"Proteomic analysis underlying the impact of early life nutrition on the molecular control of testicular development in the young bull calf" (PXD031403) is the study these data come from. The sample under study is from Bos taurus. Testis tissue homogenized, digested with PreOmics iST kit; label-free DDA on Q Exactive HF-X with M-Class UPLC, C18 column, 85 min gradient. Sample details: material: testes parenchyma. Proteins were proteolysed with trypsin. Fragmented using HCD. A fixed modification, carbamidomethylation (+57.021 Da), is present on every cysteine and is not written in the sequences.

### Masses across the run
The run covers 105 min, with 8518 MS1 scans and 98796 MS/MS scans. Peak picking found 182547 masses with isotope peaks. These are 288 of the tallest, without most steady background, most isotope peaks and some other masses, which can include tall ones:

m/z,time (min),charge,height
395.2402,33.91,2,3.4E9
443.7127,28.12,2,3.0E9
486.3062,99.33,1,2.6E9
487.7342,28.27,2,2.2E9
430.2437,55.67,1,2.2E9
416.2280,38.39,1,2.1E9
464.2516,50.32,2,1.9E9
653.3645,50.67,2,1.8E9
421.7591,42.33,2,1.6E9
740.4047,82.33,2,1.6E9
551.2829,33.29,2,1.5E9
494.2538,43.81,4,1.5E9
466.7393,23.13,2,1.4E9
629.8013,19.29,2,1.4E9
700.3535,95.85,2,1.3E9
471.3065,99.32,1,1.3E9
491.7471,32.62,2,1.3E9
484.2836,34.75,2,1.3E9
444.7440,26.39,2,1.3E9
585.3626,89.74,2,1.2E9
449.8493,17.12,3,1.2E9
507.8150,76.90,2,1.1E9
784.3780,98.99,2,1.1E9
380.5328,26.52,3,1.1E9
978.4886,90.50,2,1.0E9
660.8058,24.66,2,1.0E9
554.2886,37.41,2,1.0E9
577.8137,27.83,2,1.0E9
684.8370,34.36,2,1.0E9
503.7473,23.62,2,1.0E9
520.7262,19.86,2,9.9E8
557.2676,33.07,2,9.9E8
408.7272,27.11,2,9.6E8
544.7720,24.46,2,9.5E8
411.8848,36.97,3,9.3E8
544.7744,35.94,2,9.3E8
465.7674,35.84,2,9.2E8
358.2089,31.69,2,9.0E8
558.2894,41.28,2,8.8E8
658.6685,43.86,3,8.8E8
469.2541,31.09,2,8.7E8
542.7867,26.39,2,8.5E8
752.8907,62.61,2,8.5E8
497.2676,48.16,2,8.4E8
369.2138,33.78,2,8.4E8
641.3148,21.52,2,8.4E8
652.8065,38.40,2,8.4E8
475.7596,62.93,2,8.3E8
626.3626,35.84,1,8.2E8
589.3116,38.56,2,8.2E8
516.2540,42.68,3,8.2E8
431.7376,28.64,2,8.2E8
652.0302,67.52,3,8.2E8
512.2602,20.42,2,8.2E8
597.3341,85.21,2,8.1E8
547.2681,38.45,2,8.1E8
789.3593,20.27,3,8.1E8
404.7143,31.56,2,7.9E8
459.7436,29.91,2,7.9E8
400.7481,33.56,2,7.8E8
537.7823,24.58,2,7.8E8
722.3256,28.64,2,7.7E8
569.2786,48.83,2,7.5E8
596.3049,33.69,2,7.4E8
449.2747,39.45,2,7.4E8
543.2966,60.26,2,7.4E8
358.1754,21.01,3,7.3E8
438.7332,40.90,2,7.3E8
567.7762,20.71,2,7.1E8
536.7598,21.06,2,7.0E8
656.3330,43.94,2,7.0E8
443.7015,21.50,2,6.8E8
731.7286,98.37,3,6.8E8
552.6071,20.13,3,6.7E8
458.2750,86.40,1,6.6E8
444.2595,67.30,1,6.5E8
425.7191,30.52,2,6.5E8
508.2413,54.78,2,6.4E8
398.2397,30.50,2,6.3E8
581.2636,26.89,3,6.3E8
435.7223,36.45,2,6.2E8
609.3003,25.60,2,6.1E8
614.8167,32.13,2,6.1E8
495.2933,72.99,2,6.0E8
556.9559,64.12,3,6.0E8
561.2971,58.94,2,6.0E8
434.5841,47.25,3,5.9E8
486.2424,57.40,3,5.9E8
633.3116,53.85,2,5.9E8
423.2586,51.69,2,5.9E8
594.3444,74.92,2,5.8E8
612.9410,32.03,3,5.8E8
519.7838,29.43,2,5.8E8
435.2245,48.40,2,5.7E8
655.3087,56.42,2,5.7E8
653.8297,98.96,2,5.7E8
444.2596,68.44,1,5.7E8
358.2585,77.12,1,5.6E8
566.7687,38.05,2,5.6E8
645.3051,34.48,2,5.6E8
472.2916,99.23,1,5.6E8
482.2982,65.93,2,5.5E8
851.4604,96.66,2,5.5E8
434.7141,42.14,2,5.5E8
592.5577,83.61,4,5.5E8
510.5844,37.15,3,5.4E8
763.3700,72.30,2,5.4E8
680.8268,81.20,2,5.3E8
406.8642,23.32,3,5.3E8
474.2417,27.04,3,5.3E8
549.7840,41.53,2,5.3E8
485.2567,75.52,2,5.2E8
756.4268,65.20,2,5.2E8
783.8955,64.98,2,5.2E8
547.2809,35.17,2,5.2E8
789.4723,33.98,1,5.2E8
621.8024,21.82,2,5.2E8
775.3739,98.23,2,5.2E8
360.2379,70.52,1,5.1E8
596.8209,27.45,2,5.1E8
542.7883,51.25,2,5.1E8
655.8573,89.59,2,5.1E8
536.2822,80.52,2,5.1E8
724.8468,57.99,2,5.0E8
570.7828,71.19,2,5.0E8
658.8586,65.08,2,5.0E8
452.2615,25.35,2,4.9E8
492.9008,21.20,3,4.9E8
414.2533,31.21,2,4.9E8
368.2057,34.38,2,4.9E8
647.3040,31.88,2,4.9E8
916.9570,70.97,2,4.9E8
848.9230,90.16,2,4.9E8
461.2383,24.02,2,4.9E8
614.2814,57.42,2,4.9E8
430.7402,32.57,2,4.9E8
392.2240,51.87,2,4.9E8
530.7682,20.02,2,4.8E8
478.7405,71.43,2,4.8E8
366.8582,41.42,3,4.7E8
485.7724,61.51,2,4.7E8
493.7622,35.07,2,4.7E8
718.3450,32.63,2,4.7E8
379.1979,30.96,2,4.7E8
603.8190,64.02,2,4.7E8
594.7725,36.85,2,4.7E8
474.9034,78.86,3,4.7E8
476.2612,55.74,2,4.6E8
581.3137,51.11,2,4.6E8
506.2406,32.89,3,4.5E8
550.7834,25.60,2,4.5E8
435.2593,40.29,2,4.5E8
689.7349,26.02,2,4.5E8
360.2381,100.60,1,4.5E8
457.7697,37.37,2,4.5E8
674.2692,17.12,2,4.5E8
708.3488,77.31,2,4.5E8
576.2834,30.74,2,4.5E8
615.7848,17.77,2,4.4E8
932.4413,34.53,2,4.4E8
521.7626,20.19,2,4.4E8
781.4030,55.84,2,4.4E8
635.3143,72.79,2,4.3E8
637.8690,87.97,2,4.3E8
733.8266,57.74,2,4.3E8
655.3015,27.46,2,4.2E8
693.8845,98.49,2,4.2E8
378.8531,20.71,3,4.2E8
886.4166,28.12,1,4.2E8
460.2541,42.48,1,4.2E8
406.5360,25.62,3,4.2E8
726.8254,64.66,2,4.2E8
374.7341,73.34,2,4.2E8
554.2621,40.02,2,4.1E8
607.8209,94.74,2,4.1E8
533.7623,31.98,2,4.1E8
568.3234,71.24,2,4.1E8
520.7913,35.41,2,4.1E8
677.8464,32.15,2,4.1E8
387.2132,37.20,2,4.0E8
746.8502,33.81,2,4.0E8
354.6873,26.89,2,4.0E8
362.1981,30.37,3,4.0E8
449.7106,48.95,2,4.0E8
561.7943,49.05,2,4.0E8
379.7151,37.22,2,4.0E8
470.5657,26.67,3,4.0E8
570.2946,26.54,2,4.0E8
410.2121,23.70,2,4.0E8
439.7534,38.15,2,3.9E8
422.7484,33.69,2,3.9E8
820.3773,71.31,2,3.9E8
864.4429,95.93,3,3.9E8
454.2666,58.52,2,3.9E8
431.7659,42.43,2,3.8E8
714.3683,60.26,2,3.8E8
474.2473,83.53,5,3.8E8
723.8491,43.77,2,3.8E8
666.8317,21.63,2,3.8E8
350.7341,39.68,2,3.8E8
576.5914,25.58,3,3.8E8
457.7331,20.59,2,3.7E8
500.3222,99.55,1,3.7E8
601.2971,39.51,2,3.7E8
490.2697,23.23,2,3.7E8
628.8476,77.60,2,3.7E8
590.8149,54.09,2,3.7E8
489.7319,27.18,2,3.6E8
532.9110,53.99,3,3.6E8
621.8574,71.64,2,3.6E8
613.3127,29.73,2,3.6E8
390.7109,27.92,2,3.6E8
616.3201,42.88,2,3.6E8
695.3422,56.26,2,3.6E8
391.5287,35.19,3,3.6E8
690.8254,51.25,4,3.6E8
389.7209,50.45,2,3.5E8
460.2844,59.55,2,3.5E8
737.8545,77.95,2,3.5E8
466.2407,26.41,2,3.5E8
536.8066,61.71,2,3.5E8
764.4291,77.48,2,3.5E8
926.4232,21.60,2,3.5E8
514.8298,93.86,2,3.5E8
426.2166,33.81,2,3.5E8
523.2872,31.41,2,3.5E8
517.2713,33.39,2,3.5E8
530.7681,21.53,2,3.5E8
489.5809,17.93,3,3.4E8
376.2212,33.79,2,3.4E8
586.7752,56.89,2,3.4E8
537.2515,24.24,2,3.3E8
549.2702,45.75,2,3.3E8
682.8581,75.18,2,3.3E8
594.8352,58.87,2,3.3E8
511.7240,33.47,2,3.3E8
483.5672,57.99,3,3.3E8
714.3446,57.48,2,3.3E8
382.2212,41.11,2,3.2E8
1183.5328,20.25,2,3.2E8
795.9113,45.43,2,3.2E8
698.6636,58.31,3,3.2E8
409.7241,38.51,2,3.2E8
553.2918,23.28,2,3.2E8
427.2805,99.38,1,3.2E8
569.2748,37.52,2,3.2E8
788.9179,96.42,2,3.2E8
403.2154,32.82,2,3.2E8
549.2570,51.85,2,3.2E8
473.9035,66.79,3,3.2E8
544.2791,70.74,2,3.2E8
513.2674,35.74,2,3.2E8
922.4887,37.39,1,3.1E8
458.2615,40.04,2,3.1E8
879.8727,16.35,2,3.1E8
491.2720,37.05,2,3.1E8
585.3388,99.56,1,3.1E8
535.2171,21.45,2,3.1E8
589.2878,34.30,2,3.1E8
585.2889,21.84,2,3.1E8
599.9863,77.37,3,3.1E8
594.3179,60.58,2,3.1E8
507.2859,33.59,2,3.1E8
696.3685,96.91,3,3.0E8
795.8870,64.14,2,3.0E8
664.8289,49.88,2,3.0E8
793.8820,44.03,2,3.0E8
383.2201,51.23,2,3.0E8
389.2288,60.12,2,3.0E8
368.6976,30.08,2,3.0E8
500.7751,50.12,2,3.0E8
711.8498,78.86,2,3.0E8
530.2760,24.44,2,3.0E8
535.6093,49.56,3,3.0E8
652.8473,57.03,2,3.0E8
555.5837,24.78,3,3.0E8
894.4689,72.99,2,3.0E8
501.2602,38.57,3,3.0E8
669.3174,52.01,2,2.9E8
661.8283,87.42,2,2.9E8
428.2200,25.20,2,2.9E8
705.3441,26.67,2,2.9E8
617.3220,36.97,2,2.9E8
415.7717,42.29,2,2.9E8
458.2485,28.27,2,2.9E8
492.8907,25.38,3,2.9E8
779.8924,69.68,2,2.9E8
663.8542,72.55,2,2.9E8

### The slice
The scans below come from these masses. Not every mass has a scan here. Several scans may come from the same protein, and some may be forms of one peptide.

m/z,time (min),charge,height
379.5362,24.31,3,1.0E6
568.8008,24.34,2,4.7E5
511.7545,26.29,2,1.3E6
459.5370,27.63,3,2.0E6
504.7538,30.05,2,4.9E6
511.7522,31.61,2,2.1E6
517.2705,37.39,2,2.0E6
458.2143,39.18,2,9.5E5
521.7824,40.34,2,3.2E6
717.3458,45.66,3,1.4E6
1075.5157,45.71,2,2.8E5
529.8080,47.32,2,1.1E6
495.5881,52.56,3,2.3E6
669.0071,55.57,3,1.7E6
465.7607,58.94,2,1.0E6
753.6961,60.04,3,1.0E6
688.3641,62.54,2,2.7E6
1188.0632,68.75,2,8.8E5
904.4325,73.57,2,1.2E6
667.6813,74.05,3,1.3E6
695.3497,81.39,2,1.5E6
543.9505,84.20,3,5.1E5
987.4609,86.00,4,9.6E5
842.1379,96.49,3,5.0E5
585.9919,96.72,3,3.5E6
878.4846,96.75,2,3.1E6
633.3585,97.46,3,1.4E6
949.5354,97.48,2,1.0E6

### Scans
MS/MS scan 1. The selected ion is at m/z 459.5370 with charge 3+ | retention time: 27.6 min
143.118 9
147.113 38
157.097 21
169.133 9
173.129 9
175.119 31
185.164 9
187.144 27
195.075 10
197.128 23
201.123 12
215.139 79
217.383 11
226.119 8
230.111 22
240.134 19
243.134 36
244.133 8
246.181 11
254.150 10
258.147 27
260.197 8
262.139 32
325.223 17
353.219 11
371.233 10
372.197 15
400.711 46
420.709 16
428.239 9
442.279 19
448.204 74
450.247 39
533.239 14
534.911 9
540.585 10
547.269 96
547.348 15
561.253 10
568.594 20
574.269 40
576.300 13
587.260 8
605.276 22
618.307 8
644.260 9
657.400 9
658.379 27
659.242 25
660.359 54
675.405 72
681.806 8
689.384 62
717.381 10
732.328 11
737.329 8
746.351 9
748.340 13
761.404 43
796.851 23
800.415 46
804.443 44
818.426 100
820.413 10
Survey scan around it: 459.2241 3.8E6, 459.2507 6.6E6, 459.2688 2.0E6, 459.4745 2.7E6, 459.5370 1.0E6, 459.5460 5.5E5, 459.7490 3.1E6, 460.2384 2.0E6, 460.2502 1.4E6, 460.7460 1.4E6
Leading candidate: GHGEDYIEAEEK
Posterior probability: 0.90
Annotated peaks: y1 = 147.113, y2-H2O = 258.147, b6 = 659.242, y5 = 605.276, y4-NH3++ = 230.111, y5-H2O = 587.260

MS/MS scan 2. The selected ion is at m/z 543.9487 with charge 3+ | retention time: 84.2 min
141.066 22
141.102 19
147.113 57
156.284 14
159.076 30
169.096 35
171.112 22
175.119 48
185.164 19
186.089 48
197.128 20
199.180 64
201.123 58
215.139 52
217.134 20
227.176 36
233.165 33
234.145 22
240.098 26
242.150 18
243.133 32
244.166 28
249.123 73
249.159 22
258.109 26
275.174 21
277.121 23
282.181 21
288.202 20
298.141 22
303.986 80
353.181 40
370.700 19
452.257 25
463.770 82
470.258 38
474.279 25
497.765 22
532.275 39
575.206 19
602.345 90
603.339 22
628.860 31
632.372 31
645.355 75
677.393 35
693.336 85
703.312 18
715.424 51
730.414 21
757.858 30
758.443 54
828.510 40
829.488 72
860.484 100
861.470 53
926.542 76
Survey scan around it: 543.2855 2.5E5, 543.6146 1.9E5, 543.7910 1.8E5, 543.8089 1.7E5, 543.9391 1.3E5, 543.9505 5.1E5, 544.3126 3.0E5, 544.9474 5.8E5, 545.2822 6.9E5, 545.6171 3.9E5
Leading candidate: ANMADSLPALLEQQK with an M+1 precursor
Posterior probability: 0.99
Annotated peaks: y8++ = 463.770, y8 = 926.542, y5 = 645.355, y7 = 829.488, y1 = 147.113, y6 = 758.443, b2 = 186.089, y4 = 532.275, int. LPA = 282.181, y2 = 275.174, b7 = 703.312

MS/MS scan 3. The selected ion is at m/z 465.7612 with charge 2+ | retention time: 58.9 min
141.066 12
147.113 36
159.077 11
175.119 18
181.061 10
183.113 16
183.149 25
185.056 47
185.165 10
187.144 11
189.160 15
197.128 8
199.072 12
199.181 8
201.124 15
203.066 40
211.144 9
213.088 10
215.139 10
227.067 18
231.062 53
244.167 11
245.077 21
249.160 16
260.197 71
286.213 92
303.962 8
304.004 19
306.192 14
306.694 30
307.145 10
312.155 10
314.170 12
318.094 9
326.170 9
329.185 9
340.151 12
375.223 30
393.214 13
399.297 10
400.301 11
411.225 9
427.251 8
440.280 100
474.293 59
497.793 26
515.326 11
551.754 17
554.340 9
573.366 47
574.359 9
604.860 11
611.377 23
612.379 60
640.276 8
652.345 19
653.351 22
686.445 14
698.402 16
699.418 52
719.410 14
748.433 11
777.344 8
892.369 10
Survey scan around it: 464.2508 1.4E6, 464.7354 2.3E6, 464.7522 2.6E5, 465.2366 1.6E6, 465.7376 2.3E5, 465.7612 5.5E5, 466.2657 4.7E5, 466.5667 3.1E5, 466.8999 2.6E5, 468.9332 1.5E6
Leading candidate: EDLVVDLK
Posterior probability: 0.99
Annotated peaks: y2 = 260.197, y4 = 474.293, y5 = 573.366, y1 = 147.113, y3 = 375.223, b2 = 245.077, b2-H2O = 227.067, y6 = 686.445, b3-H2O = 340.151, int. VVD = 314.170

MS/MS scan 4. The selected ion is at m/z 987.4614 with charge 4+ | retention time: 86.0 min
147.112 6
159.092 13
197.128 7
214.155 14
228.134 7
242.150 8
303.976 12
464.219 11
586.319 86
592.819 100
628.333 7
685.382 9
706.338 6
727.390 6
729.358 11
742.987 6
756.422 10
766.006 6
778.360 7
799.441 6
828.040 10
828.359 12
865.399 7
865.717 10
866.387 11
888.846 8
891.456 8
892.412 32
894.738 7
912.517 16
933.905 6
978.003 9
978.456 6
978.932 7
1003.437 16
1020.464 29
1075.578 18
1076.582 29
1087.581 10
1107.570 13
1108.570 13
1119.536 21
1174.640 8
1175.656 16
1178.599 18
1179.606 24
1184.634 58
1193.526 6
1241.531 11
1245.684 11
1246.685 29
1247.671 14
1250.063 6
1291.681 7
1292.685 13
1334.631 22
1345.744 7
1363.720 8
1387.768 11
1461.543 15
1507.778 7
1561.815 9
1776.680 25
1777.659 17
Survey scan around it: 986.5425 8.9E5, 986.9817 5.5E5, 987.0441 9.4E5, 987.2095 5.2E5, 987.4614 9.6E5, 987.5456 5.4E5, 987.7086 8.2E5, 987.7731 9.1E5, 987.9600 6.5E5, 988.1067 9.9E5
Leading candidate: QILNNYPAEFSHEHMSTDQAANLSQVQGEIEGMEK with an M+1 precursor
Posterior probability: 0.75
Lower-ranked matches: QILNN[Deamidated]YPAEFSHEHMSTDQAANLSQVQGEIEGMEK (0.05); QILN[Deamidated]NYPAEFSHEHMSTDQAANLSQVQGEIEGMEK (0.05); another sequence or form (0.15)
The extra dalton could be deamidation or an isotope peak.
Annotated peaks for the first candidate: y8 = 892.412, y9 = 1020.464, y12 = 1334.631, y10 = 1119.536, y9-NH3 = 1003.437, a2 = 214.155, y4 = 464.219, b22-NH3++ = 1241.531, b6-NH3 = 729.358, b2 = 242.150, y6 = 706.338, b22++ = 1250.063, y1 = 147.112, y22-NH3++ = 1193.526

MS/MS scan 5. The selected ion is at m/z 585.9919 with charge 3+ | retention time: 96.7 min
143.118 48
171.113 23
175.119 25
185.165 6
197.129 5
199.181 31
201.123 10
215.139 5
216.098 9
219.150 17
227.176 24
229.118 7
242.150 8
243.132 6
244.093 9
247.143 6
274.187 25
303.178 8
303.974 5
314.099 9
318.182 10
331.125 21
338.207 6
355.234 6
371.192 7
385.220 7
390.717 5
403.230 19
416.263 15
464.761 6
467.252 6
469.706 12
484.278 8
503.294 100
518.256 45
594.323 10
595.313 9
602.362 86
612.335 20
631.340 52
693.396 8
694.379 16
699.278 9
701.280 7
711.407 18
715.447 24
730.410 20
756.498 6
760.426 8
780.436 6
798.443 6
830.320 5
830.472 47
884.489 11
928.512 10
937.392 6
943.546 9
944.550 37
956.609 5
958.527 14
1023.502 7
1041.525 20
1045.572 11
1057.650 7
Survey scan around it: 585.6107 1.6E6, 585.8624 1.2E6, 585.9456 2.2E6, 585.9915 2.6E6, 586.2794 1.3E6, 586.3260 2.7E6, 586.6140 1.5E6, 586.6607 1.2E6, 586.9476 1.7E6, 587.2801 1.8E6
Leading candidate: QLLEQVSQDLVSLQR
Posterior probability: 0.99
Annotated peaks: y4 = 503.294, y5 = 602.362, y7 = 830.472, int. LL-CO = 199.181, y1 = 175.119, y6 = 715.447, int. LL = 227.176, int. SQD = 331.125, b9 = 1041.525, b5 = 612.335, b6 = 711.407, b6-NH3 = 694.379, y3 = 416.263, y8 = 958.527, y9 = 1045.572, b5-H2O = 594.323, int. SL = 201.123, int. SQ = 216.098, b5-NH3 = 595.313, int. QD = 244.093, b2 = 242.150, b6-H2O = 693.396, b4 = 484.278, y2 = 303.178, b9-H2O = 1023.502, int. DL = 229.118, int. LEQ = 371.192, b7-H2O = 780.436, b4-NH3 = 467.252, b7 = 798.443, b3 = 355.234, b3-NH3 = 338.207

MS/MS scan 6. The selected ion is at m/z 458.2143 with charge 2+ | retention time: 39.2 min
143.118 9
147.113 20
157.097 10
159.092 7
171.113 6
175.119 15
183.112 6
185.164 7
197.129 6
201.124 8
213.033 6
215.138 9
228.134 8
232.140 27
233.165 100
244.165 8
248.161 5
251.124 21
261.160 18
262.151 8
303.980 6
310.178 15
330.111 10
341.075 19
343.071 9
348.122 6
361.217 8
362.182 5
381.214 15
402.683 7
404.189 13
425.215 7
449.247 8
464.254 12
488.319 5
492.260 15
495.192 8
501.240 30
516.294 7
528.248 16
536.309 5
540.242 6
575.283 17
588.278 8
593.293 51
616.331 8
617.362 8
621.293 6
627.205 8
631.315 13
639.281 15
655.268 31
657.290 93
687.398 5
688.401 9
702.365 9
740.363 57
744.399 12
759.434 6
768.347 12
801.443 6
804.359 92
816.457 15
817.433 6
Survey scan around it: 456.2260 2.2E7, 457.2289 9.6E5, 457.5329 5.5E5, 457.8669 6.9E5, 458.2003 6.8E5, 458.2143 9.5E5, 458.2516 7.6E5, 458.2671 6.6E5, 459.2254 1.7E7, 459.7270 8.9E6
Leading candidate: FLDDYSR
Posterior probability: 0.99
Annotated peaks: a2 = 233.165, y5 = 655.268, b2 = 261.160, y1 = 175.119, y6 = 768.347, y2 = 262.151, y3 = 425.215, y4 = 540.242
Further peaks fit a co-eluting peptide: VGAAEIISR, charge 2, m/z 458.27; its peaks: b2 = 157.097, b3 = 228.134, y4 = 488.319, y5 = 617.362, y6 = 688.401, y7 = 759.434, y8 = 816.457

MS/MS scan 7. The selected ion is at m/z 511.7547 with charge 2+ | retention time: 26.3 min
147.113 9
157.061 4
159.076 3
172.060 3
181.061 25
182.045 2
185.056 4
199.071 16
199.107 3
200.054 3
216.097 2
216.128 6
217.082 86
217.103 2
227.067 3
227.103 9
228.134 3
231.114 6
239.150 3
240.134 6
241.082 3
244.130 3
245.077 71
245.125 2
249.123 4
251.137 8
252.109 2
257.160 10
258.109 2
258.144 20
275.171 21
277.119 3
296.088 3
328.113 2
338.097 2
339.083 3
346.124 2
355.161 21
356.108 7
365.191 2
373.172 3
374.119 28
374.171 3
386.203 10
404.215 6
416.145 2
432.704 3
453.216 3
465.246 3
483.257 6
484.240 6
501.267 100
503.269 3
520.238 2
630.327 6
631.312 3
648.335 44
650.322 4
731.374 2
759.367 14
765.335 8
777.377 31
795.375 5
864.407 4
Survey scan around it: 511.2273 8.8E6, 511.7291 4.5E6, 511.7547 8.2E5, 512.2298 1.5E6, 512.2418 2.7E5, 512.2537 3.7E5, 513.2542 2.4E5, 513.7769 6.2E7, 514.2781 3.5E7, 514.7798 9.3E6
Leading candidate: VQM[Oxidation]MLQEK
Posterior probability: 0.75
Lower-ranked matches: VQM[Oxidation]MLEQK (0.20)
The order of two neighbouring residues is in doubt.
Annotated peaks for the first candidate: y5 = 648.335, y2-H2O = 258.144, y3-H2O = 386.203, y1 = 147.113, y3 = 404.215, y5-H2O = 630.327, y6 = 795.375, y5-NH3 = 631.312, y7-H2O++ = 453.216, b2 = 228.134, y6-CH4SO = 731.374

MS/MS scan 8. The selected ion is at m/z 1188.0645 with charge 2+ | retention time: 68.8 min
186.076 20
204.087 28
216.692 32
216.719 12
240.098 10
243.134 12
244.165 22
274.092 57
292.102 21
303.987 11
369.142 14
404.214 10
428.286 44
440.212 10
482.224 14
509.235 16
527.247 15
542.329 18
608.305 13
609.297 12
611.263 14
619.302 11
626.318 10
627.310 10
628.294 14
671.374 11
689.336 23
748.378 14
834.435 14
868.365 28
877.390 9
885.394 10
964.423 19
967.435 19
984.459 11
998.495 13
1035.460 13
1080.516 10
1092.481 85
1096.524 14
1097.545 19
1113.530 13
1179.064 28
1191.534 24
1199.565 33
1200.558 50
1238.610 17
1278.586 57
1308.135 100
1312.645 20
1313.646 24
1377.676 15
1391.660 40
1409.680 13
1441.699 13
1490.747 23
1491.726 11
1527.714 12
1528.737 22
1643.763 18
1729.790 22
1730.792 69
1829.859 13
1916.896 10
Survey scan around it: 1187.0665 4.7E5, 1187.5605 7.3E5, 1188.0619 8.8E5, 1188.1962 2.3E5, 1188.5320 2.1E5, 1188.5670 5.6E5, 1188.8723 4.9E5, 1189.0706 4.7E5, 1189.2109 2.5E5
Leading candidate: QQELEQEVLSVGASEENTGAEK
Posterior probability: 0.99
Annotated peaks: y11 = 1092.481, y17-NH3 = 1730.792, y13 = 1278.586, y14 = 1391.660, prec-H2O++ = 1179.064, b7-NH3 = 868.365, y15 = 1490.747, b8-NH3 = 967.435, b9 = 1097.545, y9 = 964.423, b5-NH3 = 611.263, b5 = 628.294, b4-NH3 = 482.224, b3-NH3 = 369.142, y10 = 1035.460, int. EL = 243.134, b8 = 984.459, y6 = 619.302, b9-NH3 = 1080.516, b7 = 885.394, b2-NH3 = 240.098, y4 = 404.214, y8 = 877.390

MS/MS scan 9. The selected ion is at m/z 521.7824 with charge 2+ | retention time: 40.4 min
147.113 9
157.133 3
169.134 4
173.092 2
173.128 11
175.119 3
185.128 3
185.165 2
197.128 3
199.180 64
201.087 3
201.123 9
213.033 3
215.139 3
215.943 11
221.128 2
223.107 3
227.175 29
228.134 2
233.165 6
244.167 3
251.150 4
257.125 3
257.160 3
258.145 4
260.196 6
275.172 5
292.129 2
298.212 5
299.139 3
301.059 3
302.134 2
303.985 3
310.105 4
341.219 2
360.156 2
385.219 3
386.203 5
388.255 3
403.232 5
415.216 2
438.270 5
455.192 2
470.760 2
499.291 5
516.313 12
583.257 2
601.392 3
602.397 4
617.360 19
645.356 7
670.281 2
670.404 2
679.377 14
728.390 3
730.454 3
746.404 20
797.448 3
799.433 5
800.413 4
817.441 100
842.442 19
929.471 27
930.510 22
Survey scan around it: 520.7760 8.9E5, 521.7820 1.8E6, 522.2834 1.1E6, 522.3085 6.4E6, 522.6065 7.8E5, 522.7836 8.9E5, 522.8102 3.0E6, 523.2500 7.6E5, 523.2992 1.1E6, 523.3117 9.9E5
Leading candidate: ISYYQQIK
Posterior probability: 0.99
Annotated peaks: y7 = 929.471, y6 = 842.442, y5 = 679.377, y4 = 516.313, a2 = 173.128, b2 = 201.123, y1 = 147.113, y2 = 260.196, y4-NH3 = 499.291, y3 = 388.255, int. YYQ = 455.192
Further peaks fit a co-eluting peptide: LLAETLQQK, charge 2, m/z 522.31; its peaks: b2 = 227.175, y2 = 275.172, b3 = 298.212, y3 = 403.232, y5 = 617.360, y6 = 746.404, y7 = 817.441

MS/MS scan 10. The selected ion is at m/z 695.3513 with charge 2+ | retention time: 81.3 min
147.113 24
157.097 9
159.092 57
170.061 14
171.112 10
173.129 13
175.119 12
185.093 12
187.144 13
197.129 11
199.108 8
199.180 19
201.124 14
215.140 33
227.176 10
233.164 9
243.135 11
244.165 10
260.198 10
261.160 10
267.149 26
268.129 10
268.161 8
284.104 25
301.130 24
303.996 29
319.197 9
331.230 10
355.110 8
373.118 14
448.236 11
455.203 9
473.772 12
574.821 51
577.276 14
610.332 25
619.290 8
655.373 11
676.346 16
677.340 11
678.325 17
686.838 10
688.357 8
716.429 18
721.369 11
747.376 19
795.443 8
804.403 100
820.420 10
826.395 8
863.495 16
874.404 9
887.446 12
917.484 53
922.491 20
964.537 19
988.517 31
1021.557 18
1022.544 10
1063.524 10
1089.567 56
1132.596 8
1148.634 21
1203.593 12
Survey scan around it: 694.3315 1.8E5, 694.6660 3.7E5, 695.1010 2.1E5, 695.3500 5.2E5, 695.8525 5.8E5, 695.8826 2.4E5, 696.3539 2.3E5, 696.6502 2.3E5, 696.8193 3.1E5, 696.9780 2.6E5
Leading candidate: WNTALGAVESWR
Posterior probability: 0.99
Annotated peaks: y7 = 804.403, immonium W = 159.092, y10 = 1089.567, y8 = 917.484, y9 = 988.517, b2-NH3 = 284.104, b2 = 301.130, y6 = 747.376, y5 = 676.346, y4 = 577.276, y1 = 175.119, y11 = 1203.593, y3 = 448.236, prec-NH3++ = 686.838, b4-H2O = 455.203

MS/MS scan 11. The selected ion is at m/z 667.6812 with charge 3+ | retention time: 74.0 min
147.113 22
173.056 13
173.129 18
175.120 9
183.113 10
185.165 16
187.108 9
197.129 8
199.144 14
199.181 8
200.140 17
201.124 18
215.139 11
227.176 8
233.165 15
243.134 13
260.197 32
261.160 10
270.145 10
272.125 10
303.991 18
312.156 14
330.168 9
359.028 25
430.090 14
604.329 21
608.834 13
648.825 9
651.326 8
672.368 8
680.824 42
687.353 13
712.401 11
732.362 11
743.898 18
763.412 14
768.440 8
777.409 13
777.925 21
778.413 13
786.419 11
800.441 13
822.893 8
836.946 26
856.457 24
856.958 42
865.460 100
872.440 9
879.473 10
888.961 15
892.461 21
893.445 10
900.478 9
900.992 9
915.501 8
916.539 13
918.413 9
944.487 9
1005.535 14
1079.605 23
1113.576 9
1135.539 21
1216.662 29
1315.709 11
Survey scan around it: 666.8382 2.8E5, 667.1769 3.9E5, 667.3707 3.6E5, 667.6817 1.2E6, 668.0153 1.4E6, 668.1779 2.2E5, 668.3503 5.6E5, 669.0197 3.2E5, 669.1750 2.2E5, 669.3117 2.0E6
Leading candidate: GDVGTQQVHYETLALELK
Posterior probability: 0.99
Annotated peaks: y15++ = 865.460, y15-NH3++ = 856.958, y2 = 260.197, y10 = 1216.662, y14++ = 836.946, y15-H2O++ = 856.457, y9 = 1079.605, y1 = 147.113, y13-NH3++ = 777.925, y8 = 916.539, y10++ = 608.834, b2 = 173.056, y13-H2O++ = 777.409, y13++ = 786.419, y11 = 1315.709, b3 = 272.125

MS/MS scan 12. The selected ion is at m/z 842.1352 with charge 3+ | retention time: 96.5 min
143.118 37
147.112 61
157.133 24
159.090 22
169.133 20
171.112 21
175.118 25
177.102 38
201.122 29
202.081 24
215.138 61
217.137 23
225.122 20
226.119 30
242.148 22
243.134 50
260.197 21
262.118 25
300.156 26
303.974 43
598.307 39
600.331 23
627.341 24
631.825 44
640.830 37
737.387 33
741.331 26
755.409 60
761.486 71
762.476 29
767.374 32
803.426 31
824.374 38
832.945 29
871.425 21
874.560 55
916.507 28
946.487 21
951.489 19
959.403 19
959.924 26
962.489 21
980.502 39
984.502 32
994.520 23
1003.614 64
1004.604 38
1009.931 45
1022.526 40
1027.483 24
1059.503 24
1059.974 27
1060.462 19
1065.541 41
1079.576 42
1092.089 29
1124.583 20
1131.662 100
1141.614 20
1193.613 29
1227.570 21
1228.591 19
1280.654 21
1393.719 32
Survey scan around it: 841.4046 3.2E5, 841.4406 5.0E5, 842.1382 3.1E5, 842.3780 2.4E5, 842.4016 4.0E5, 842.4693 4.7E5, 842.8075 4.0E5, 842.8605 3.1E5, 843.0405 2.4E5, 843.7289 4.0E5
Leading candidate: ELVERQPQVNSLQEISSTLLIK
Posterior probability: 0.99
Annotated peaks: y10 = 1131.662, y7 = 761.486, y9 = 1003.614, a2 = 215.138, y1 = 147.112, b6 = 755.409, y8 = 874.560, b2 = 243.134, b11-H2O++ = 631.825, b9 = 1079.576, b8 = 980.502, b11++ = 640.830, b6-H2O = 737.387, b12 = 1393.719, int. QP = 226.119, b10 = 1193.613, int. SL = 201.122, y19++ = 1092.089, int. NS = 202.081, b5 = 627.341, int. LQ = 242.148, b8-H2O = 962.489, b11 = 1280.654, y2 = 260.197, b2-H2O = 225.122, b20-NH3++ = 1124.583

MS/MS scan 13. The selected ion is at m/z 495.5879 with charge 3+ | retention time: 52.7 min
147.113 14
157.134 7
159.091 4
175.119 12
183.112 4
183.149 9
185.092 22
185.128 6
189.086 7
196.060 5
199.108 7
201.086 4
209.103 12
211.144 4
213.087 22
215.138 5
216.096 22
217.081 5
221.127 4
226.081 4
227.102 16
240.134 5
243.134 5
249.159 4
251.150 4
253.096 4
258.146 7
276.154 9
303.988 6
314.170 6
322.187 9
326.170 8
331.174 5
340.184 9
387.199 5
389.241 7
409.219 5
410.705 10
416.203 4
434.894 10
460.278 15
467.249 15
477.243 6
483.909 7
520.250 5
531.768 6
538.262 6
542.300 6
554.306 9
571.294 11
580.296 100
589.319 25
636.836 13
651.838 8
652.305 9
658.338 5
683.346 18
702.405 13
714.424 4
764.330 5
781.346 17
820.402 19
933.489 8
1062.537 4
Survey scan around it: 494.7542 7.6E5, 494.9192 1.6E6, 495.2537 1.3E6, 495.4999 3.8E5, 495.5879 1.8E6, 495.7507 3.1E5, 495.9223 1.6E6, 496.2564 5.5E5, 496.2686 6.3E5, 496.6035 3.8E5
Leading candidate: DPLPELHEELHR
Posterior probability: 0.99
Annotated peaks: y9++ = 580.296, b2 = 213.087, a2 = 185.092, y6 = 820.402, y5 = 683.346, int. PE = 227.102, y7++ = 467.249, y10++ = 636.836, y1 = 175.119, y9-H2O++ = 571.294, y6++ = 410.705, y4 = 554.306, int. PL-CO = 183.149, int. LPE = 340.184, b3 = 326.170, y7 = 933.489, int. PE-CO = 199.108, y8++ = 531.768, int. PELH = 477.243, int. EL = 243.134, int. EL-CO = 215.138, y9+++ = 387.199, int. LH = 251.150, y8 = 1062.537, int. PL = 211.144

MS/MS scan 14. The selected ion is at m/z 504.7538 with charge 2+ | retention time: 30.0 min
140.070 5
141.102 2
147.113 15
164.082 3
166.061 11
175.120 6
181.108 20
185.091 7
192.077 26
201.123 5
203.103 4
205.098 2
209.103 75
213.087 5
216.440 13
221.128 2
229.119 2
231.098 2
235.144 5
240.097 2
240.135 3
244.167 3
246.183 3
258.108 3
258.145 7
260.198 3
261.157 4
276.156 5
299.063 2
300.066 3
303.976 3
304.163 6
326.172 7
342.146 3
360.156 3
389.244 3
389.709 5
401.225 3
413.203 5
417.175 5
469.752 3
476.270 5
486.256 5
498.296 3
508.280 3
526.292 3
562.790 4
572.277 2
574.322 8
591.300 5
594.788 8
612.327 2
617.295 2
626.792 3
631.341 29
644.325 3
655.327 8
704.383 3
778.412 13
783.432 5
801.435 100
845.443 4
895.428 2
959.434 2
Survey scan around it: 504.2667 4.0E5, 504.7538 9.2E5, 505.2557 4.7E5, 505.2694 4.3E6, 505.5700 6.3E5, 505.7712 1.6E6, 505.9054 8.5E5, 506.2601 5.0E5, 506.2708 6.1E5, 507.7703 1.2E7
Leading candidate: ETFGAEQVK
Posterior probability: 0.98
Annotated peaks: y6 = 631.341, y1 = 147.113, y7 = 778.412, y5 = 574.322, b4-H2O = 417.175, y4-NH3 = 486.256, y7++ = 389.709, b2-H2O = 213.087, a2 = 203.103, b3-H2O = 360.156, y2 = 246.183, b2 = 231.098
Further peaks fit a co-eluting peptide: AHPLDSLEK, charge 2, m/z 505.27; its peaks: b2 = 209.103, y2 = 276.156, y3 = 389.244, y4 = 476.270, y5 = 591.300, y6 = 704.383, y7 = 801.435

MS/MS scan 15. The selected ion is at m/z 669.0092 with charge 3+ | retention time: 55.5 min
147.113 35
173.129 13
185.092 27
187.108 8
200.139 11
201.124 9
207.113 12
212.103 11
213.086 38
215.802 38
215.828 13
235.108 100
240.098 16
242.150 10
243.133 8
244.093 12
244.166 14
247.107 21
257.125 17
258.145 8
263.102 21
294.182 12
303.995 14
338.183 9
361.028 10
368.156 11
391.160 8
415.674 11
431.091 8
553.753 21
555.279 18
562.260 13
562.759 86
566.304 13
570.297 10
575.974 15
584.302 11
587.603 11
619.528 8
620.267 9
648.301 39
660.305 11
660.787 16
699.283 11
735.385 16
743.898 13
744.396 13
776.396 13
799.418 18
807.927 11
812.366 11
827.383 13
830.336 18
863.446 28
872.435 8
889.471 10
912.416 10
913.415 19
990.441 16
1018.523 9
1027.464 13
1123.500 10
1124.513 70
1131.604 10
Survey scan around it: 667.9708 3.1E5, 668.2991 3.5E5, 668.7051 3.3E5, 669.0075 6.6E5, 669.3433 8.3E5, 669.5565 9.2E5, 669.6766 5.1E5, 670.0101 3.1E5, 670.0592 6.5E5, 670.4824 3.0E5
Leading candidate: DFQQQQVLELKPM[Oxidation]EQK
Posterior probability: 0.99
Annotated peaks: a2 = 235.108, y5 = 648.301, y1 = 147.113, y14-NH3++ = 863.446, b2 = 263.102, y13-NH3++ = 799.418, y12-NH3++ = 735.385, y9++ = 566.304, y12++ isotope = 744.396, y6 = 776.396, y12++ = 743.898, y5-CH4SO = 584.302, y13++ = 807.927, y7 = 889.471, y9 = 1131.604, y8 = 1018.523, y2-NH3 = 258.145, b3 = 391.160

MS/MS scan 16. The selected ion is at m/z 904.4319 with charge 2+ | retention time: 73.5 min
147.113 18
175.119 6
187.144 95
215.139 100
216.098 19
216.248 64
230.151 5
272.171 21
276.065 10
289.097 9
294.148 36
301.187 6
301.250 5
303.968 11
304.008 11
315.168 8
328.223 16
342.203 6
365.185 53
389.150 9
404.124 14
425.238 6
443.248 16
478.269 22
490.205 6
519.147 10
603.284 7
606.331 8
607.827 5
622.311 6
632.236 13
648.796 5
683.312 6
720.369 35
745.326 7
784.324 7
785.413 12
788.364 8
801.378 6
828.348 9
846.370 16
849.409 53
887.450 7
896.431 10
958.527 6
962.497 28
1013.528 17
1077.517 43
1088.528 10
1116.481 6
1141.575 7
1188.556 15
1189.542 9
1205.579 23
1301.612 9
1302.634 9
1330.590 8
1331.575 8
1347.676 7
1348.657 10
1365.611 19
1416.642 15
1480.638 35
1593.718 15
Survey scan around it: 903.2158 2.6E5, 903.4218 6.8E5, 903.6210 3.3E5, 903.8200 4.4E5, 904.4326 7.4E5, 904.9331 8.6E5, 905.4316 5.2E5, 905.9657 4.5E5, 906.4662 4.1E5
Leading candidate: TLLDCQDIENQLAM[Oxidation]K
Posterior probability: 0.99
Annotated peaks: b2 = 215.139, a2 = 187.144, y3 = 365.185, y7 = 849.409, y9 = 1077.517, y2 = 294.148, y6 = 720.369, y12 = 1480.638, y8 = 962.497, y10 = 1205.579, y4 = 478.269, y11 = 1365.611, y1 = 147.113, y9-CH4SO = 1013.528, b7 = 846.370, b4 = 443.248, b3 = 328.223, y10-NH3 = 1188.556, y12-CH4SO = 1416.642, y13 = 1593.718, int. DCQ = 404.124, y7-CH4SO = 785.413, int. DC = 276.065, int. DCQD = 519.147, b7-H2O = 828.348, y11-CH4SO = 1301.612, int. CQ = 289.097, int. LDC = 389.150, y5 = 606.331, b11 = 1330.590, y13-H2O++ = 788.364, b5 = 603.284, b4-H2O = 425.238, y11++ = 683.312, y3-CH4SO = 301.187, int. LLD = 342.203, y2-CH4SO = 230.151

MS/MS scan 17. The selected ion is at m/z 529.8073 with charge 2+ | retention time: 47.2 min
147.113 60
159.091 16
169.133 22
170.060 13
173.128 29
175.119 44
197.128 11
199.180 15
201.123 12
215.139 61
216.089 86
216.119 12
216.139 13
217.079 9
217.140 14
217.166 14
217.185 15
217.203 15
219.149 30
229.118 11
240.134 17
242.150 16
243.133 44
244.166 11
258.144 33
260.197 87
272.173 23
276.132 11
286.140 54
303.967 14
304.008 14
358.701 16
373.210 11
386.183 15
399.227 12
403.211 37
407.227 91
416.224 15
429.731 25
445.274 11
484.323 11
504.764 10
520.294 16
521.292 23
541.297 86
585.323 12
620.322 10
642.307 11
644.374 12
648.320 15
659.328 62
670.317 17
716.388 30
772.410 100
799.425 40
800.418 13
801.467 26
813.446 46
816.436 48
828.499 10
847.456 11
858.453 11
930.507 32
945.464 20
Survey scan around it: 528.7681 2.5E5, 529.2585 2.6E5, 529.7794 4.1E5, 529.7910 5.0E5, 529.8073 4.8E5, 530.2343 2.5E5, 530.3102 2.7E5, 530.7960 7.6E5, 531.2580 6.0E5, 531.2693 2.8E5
Leading candidate: KEDLVVDLK
Posterior probability: 0.98
Annotated peaks: y2 = 260.197, y1 = 147.113, b7 = 799.425, b2 = 258.144, y8 = 930.507, y7 = 801.467, prec-NH3++ = 521.292, b2-H2O = 240.134, b5 = 585.323

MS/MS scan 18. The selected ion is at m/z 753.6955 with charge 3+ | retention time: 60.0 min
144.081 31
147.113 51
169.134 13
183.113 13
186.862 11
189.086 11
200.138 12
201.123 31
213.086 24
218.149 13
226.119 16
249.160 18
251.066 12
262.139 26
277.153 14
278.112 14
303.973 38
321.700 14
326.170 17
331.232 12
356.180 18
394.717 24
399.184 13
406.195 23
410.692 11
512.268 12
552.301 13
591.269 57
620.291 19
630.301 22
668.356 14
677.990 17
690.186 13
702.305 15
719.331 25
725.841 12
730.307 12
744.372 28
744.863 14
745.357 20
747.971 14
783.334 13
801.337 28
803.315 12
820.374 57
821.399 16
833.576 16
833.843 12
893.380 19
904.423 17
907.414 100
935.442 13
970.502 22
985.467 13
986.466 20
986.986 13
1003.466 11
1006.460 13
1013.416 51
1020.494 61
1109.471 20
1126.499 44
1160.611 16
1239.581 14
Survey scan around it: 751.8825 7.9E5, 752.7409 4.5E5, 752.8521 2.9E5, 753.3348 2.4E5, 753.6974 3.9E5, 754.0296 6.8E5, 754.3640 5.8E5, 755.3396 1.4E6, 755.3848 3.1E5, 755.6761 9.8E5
Leading candidate: TSSPQNDAPDLILSTQGQSGDK
Posterior probability: 0.99
Annotated peaks: y9 = 907.414, y10 = 1020.494, y6 = 591.269, y8 = 820.374, y1 = 147.113, b10 = 1013.416, b11 = 1126.499, int. LS = 201.123, b8 = 801.337, y2 = 262.139, y7 = 719.331, int. PD = 213.086, y4 = 406.195, b11-NH3 = 1109.471, int. PDL = 326.170, int. PQ = 226.119, y7-NH3 = 702.305, b12 = 1239.581, b8-H2O = 783.334, int. LS-H2O = 183.113, y18-NH3++ = 935.442, b7 = 730.307, y10-NH3 = 1003.466, b2 = 189.086, y8++ = 410.692

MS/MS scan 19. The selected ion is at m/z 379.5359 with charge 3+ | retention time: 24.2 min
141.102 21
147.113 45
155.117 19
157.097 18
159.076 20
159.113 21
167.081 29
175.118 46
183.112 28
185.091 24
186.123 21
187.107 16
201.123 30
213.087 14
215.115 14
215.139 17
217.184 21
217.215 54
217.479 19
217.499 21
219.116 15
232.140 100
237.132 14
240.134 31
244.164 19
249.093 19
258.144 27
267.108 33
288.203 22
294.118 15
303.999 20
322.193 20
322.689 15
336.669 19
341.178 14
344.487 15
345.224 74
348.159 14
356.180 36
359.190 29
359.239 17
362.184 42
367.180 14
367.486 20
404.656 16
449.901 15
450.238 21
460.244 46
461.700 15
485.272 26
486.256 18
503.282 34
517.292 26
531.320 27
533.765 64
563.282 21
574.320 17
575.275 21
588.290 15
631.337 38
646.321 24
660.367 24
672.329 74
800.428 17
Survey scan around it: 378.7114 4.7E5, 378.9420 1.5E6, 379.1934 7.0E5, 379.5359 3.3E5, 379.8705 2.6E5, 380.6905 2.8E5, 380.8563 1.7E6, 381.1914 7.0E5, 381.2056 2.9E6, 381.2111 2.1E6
Against scan 14, the neutral mass is about 128.09 Da heavier. The peaks in common include scan 14's y1, y5 and y6. Shifted by that mass: that scan's b2 to 359.190 (b3 here).
Leading candidate: KETFGAEQVK
Posterior probability: 0.99
Annotated peaks: y1 = 147.113, y6 = 631.337, y4 = 503.282, b2-H2O = 240.134, b3 = 359.190, b2 = 258.144, y4-H2O = 485.272, b5 = 563.282, y4-NH3 = 486.256, y5 = 574.320, b3-H2O = 341.178

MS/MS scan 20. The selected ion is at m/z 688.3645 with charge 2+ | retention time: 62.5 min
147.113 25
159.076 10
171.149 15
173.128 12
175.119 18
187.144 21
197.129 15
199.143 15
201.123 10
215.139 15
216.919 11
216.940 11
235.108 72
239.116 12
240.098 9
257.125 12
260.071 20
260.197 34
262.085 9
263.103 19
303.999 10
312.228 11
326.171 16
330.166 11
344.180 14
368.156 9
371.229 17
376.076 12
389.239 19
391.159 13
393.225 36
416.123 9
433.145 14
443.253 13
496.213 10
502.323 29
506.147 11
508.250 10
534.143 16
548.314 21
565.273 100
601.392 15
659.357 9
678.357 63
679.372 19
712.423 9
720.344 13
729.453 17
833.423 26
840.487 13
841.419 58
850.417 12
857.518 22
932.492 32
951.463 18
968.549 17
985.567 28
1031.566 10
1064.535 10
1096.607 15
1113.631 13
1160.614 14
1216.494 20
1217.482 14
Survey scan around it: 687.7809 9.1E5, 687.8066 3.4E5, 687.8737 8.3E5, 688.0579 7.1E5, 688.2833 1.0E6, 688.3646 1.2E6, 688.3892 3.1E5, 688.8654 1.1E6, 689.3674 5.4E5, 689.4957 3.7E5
Relative to scan 15, this peptide measures about 629.29 Da lighter. Shared peaks include that scan's b2, b3 and y1. Moved by the same mass: that scan's y8 to 389.239 (y3 here), y9 to 502.323 (y4 here).
Leading candidate: DFQQQQVLELK
Posterior probability: 0.99
Annotated peaks: a2 = 235.108, y2 = 260.197, y4 = 502.323, y8 = 985.567, y1 = 147.113, y7 = 857.518, y9-H2O++ = 548.314, y3 = 389.239, b2 = 263.103, y6 = 729.453, y3-H2O = 371.229, y8-NH3 = 968.549, y5 = 601.392, y9-NH3 = 1096.607, y7-NH3 = 840.487, y9 = 1113.631, b3 = 391.159, y6-NH3 = 712.423

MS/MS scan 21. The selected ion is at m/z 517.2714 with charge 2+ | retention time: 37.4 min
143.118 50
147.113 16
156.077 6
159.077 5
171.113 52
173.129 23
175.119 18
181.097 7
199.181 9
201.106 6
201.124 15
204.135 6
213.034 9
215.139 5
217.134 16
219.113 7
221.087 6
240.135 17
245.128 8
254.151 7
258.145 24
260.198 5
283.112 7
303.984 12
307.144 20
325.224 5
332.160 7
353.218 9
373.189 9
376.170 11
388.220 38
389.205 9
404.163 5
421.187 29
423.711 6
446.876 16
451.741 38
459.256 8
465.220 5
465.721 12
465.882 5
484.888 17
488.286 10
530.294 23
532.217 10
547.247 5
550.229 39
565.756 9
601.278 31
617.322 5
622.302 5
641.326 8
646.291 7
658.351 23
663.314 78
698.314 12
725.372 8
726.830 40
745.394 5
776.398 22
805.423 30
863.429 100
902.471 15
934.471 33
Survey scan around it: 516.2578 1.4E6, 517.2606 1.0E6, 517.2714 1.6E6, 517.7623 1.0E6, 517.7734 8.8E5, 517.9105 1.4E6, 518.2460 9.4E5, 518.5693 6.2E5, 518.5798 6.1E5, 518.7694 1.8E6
Leading candidate: VASLLENCK
Posterior probability: 0.99
Annotated peaks: y7 = 863.429, y5 = 663.314, b2 = 171.113, a2 = 143.118, y4 = 550.229, y8 = 934.471, y3 = 421.187, b3 = 258.145, int. SL-CO = 173.129, y6 = 776.398, y2 = 307.144, b3-H2O = 240.135, y1 = 147.113, int. SL = 201.124, y4-H2O = 532.217, b4-H2O = 353.218, y5++ = 332.160, y5-NH3 = 646.291, int. AS = 159.077, y3-NH3 = 404.163

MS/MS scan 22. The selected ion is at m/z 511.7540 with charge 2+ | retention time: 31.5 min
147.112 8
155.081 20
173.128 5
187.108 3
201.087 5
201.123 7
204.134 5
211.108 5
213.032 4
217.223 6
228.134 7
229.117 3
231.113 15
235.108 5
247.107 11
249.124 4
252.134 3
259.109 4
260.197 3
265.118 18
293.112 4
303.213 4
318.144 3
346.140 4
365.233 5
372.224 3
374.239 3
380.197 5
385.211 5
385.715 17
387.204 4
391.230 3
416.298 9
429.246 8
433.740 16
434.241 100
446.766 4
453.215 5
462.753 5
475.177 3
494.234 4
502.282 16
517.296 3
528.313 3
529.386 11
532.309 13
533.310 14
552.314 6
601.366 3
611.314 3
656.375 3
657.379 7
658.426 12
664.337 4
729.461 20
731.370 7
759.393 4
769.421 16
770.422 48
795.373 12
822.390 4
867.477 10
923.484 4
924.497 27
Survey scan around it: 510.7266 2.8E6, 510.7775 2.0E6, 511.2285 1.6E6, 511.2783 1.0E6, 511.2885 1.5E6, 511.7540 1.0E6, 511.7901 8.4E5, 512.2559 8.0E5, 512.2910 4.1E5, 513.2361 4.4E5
Leading candidate: VQMM[Oxidation]LQEK
Posterior probability: 0.85
Lower-ranked matches: another sequence or form (0.15)
Annotated peaks: y6 = 795.373, y1 = 147.112, y6-CH4SO = 731.370, b2 = 228.134, b2-NH3 = 211.108, y7-H2O++ = 453.215, y5 = 664.337, y4 = 517.296

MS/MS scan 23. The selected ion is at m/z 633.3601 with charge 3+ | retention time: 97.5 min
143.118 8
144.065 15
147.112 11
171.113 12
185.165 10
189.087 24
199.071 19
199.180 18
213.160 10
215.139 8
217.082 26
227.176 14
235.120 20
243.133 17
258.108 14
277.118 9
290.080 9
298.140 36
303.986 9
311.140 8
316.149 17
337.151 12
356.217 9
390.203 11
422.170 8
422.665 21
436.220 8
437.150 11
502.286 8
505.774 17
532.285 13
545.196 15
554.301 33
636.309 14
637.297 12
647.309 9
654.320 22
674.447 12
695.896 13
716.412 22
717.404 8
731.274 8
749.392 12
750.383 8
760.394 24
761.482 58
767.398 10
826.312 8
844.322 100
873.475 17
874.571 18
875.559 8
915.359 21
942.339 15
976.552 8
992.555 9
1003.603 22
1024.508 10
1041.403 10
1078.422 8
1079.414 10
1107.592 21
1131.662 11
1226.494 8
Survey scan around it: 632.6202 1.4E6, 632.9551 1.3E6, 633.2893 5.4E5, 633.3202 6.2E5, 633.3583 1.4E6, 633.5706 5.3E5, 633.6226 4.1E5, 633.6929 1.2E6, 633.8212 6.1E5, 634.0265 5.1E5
Against scan 12, this peptide measures about 626.33 Da lighter. The peaks in common include scan 12's y1, y7, y8, y9 and y10. Moved by the same mass: scan 12's b11 to 654.320 (b6 here), b12 to 767.398 (b7 here).
Leading candidate: QPQVNSLQEISSTLLIK
Posterior probability: 0.90
Annotated peaks: y7 = 761.482, y9 = 1003.603, b6 = 654.320, y8 = 874.571, b6-H2O = 636.309, b3-NH3 = 337.151, y6 = 674.447, b7-H2O = 749.392, b6-NH3 = 637.297, y1 = 147.112, y10 = 1131.662, b9 = 1024.508, b7 = 767.398, b4-NH3 = 436.220, b7-NH3 = 750.383

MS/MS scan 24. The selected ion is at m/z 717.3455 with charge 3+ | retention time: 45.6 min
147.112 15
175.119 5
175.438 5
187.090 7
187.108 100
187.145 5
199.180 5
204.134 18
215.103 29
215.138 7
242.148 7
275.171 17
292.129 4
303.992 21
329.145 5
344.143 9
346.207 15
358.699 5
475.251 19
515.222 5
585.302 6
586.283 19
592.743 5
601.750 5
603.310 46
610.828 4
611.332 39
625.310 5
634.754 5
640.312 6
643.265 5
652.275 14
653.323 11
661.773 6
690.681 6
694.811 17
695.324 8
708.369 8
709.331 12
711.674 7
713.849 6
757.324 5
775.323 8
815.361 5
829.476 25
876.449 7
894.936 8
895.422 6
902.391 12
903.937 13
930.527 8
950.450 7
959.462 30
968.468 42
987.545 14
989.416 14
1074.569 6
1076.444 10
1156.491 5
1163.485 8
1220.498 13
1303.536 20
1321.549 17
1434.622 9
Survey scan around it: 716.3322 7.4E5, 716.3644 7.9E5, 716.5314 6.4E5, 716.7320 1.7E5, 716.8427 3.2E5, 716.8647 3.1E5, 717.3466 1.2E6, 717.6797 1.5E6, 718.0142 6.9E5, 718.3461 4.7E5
Leading candidate: DVEEDRASSSSGTIIQEAAGK
Posterior probability: 0.99
Annotated peaks: a2 = 187.108, y6 = 603.310, y19++ = 968.468, y19-H2O++ = 959.462, b2 = 215.103, y8 = 829.476, b13-H2O = 1303.536, y6-NH3 = 586.283, y5 = 475.251, y2 = 204.134, y3 = 275.171, b13 = 1321.549, y1 = 147.112, y4 = 346.207, b13-H2O++ = 652.275, y10 = 987.545, b9 = 989.416, b12 = 1220.498, y18++ = 903.937, b8 = 902.391, b10 = 1076.444, b14 = 1434.622, b3 = 344.143, b11 = 1163.485, y18-H2O++ = 894.936, y9 = 930.527, int. TI = 215.138, prec-NH3+++ = 711.674, int. IQ = 242.148, y18-NH3++ = 895.422, y6-H2O = 585.302, y11 = 1074.569, int. TI-CO = 187.145, int. QEA = 329.145, y7++ = 358.699, b7 = 815.361, b12-H2O++ = 601.750

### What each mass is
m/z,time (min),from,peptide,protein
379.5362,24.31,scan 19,KETFGAEQVK,SYNE2
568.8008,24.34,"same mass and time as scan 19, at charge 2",KETFGAEQVK,SYNE2
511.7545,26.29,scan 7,VQM[Oxidation]MLQEK (uncertain),"SYNE2, if the peptide is right"
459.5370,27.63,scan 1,GHGEDYIEAEEK,SYNE2
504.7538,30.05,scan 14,ETFGAEQVK,SYNE2
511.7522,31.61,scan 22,VQMM[Oxidation]LQEK,SYNE2
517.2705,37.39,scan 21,VASLLENCK,SYNE2
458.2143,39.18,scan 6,FLDDYSR,SYNE2
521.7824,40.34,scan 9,ISYYQQIK,SYNE2
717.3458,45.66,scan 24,DVEEDRASSSSGTIIQEAAGK,SYNE2
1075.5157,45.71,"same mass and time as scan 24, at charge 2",DVEEDRASSSSGTIIQEAAGK,SYNE2
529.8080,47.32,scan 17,KEDLVVDLK,SYNE2
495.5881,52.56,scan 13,DPLPELHEELHR,SYNE2
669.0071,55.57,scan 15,DFQQQQVLELKPM[Oxidation]EQK,SYNE2
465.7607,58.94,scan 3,EDLVVDLK,SYNE2
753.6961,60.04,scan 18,TSSPQNDAPDLILSTQGQSGDK,SYNE2
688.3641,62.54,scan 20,DFQQQQVLELK,SYNE2
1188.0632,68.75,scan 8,QQELEQEVLSVGASEENTGAEK,SYNE2
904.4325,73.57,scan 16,TLLDCQDIENQLAM[Oxidation]K,SYNE2
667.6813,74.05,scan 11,GDVGTQQVHYETLALELK,SYNE2
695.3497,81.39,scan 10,WNTALGAVESWR,SYNE2
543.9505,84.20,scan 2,ANMADSLPALLEQQK with an M+1 precursor,SYNE2
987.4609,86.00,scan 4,QILNNYPAEFSHEHMSTDQAANLSQVQGEIEGMEK with an M+1 precursor (uncertain),SYNE2
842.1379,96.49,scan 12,ELVERQPQVNSLQEISSTLLIK,SYNE2
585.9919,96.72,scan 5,QLLEQVSQDLVSLQR,SYNE2
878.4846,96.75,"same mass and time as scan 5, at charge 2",QLLEQVSQDLVSLQR,SYNE2
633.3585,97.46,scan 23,QPQVNSLQEISSTLLIK,SYNE2
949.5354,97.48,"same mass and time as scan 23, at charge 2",QPQVNSLQEISSTLLIK,SYNE2

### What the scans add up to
- Scans 1, 2, 3, 4, 5, 6, 8, 9, 10, 11, 12, 13, 14, 15, 16, 17, 18, 19, 20, 21, 22, 23 and 24: 23 peptides of Nesprin-2 (SYNE2, F1MF78). These scans cover residues 4017-4051, 4060-4068, 4082-4103, 4156-4176, 4297-4305, 4336-4343, 4386-4401, 4435-4456, 4564-4581, 4813-4822, 4883-4890, 5213-5227, 5624-5638, 5841-5852, 6147-6153, 6673-6684, 6743-6776 and 6786-6800 of its 6920 residues. Scan 7 may belong here too.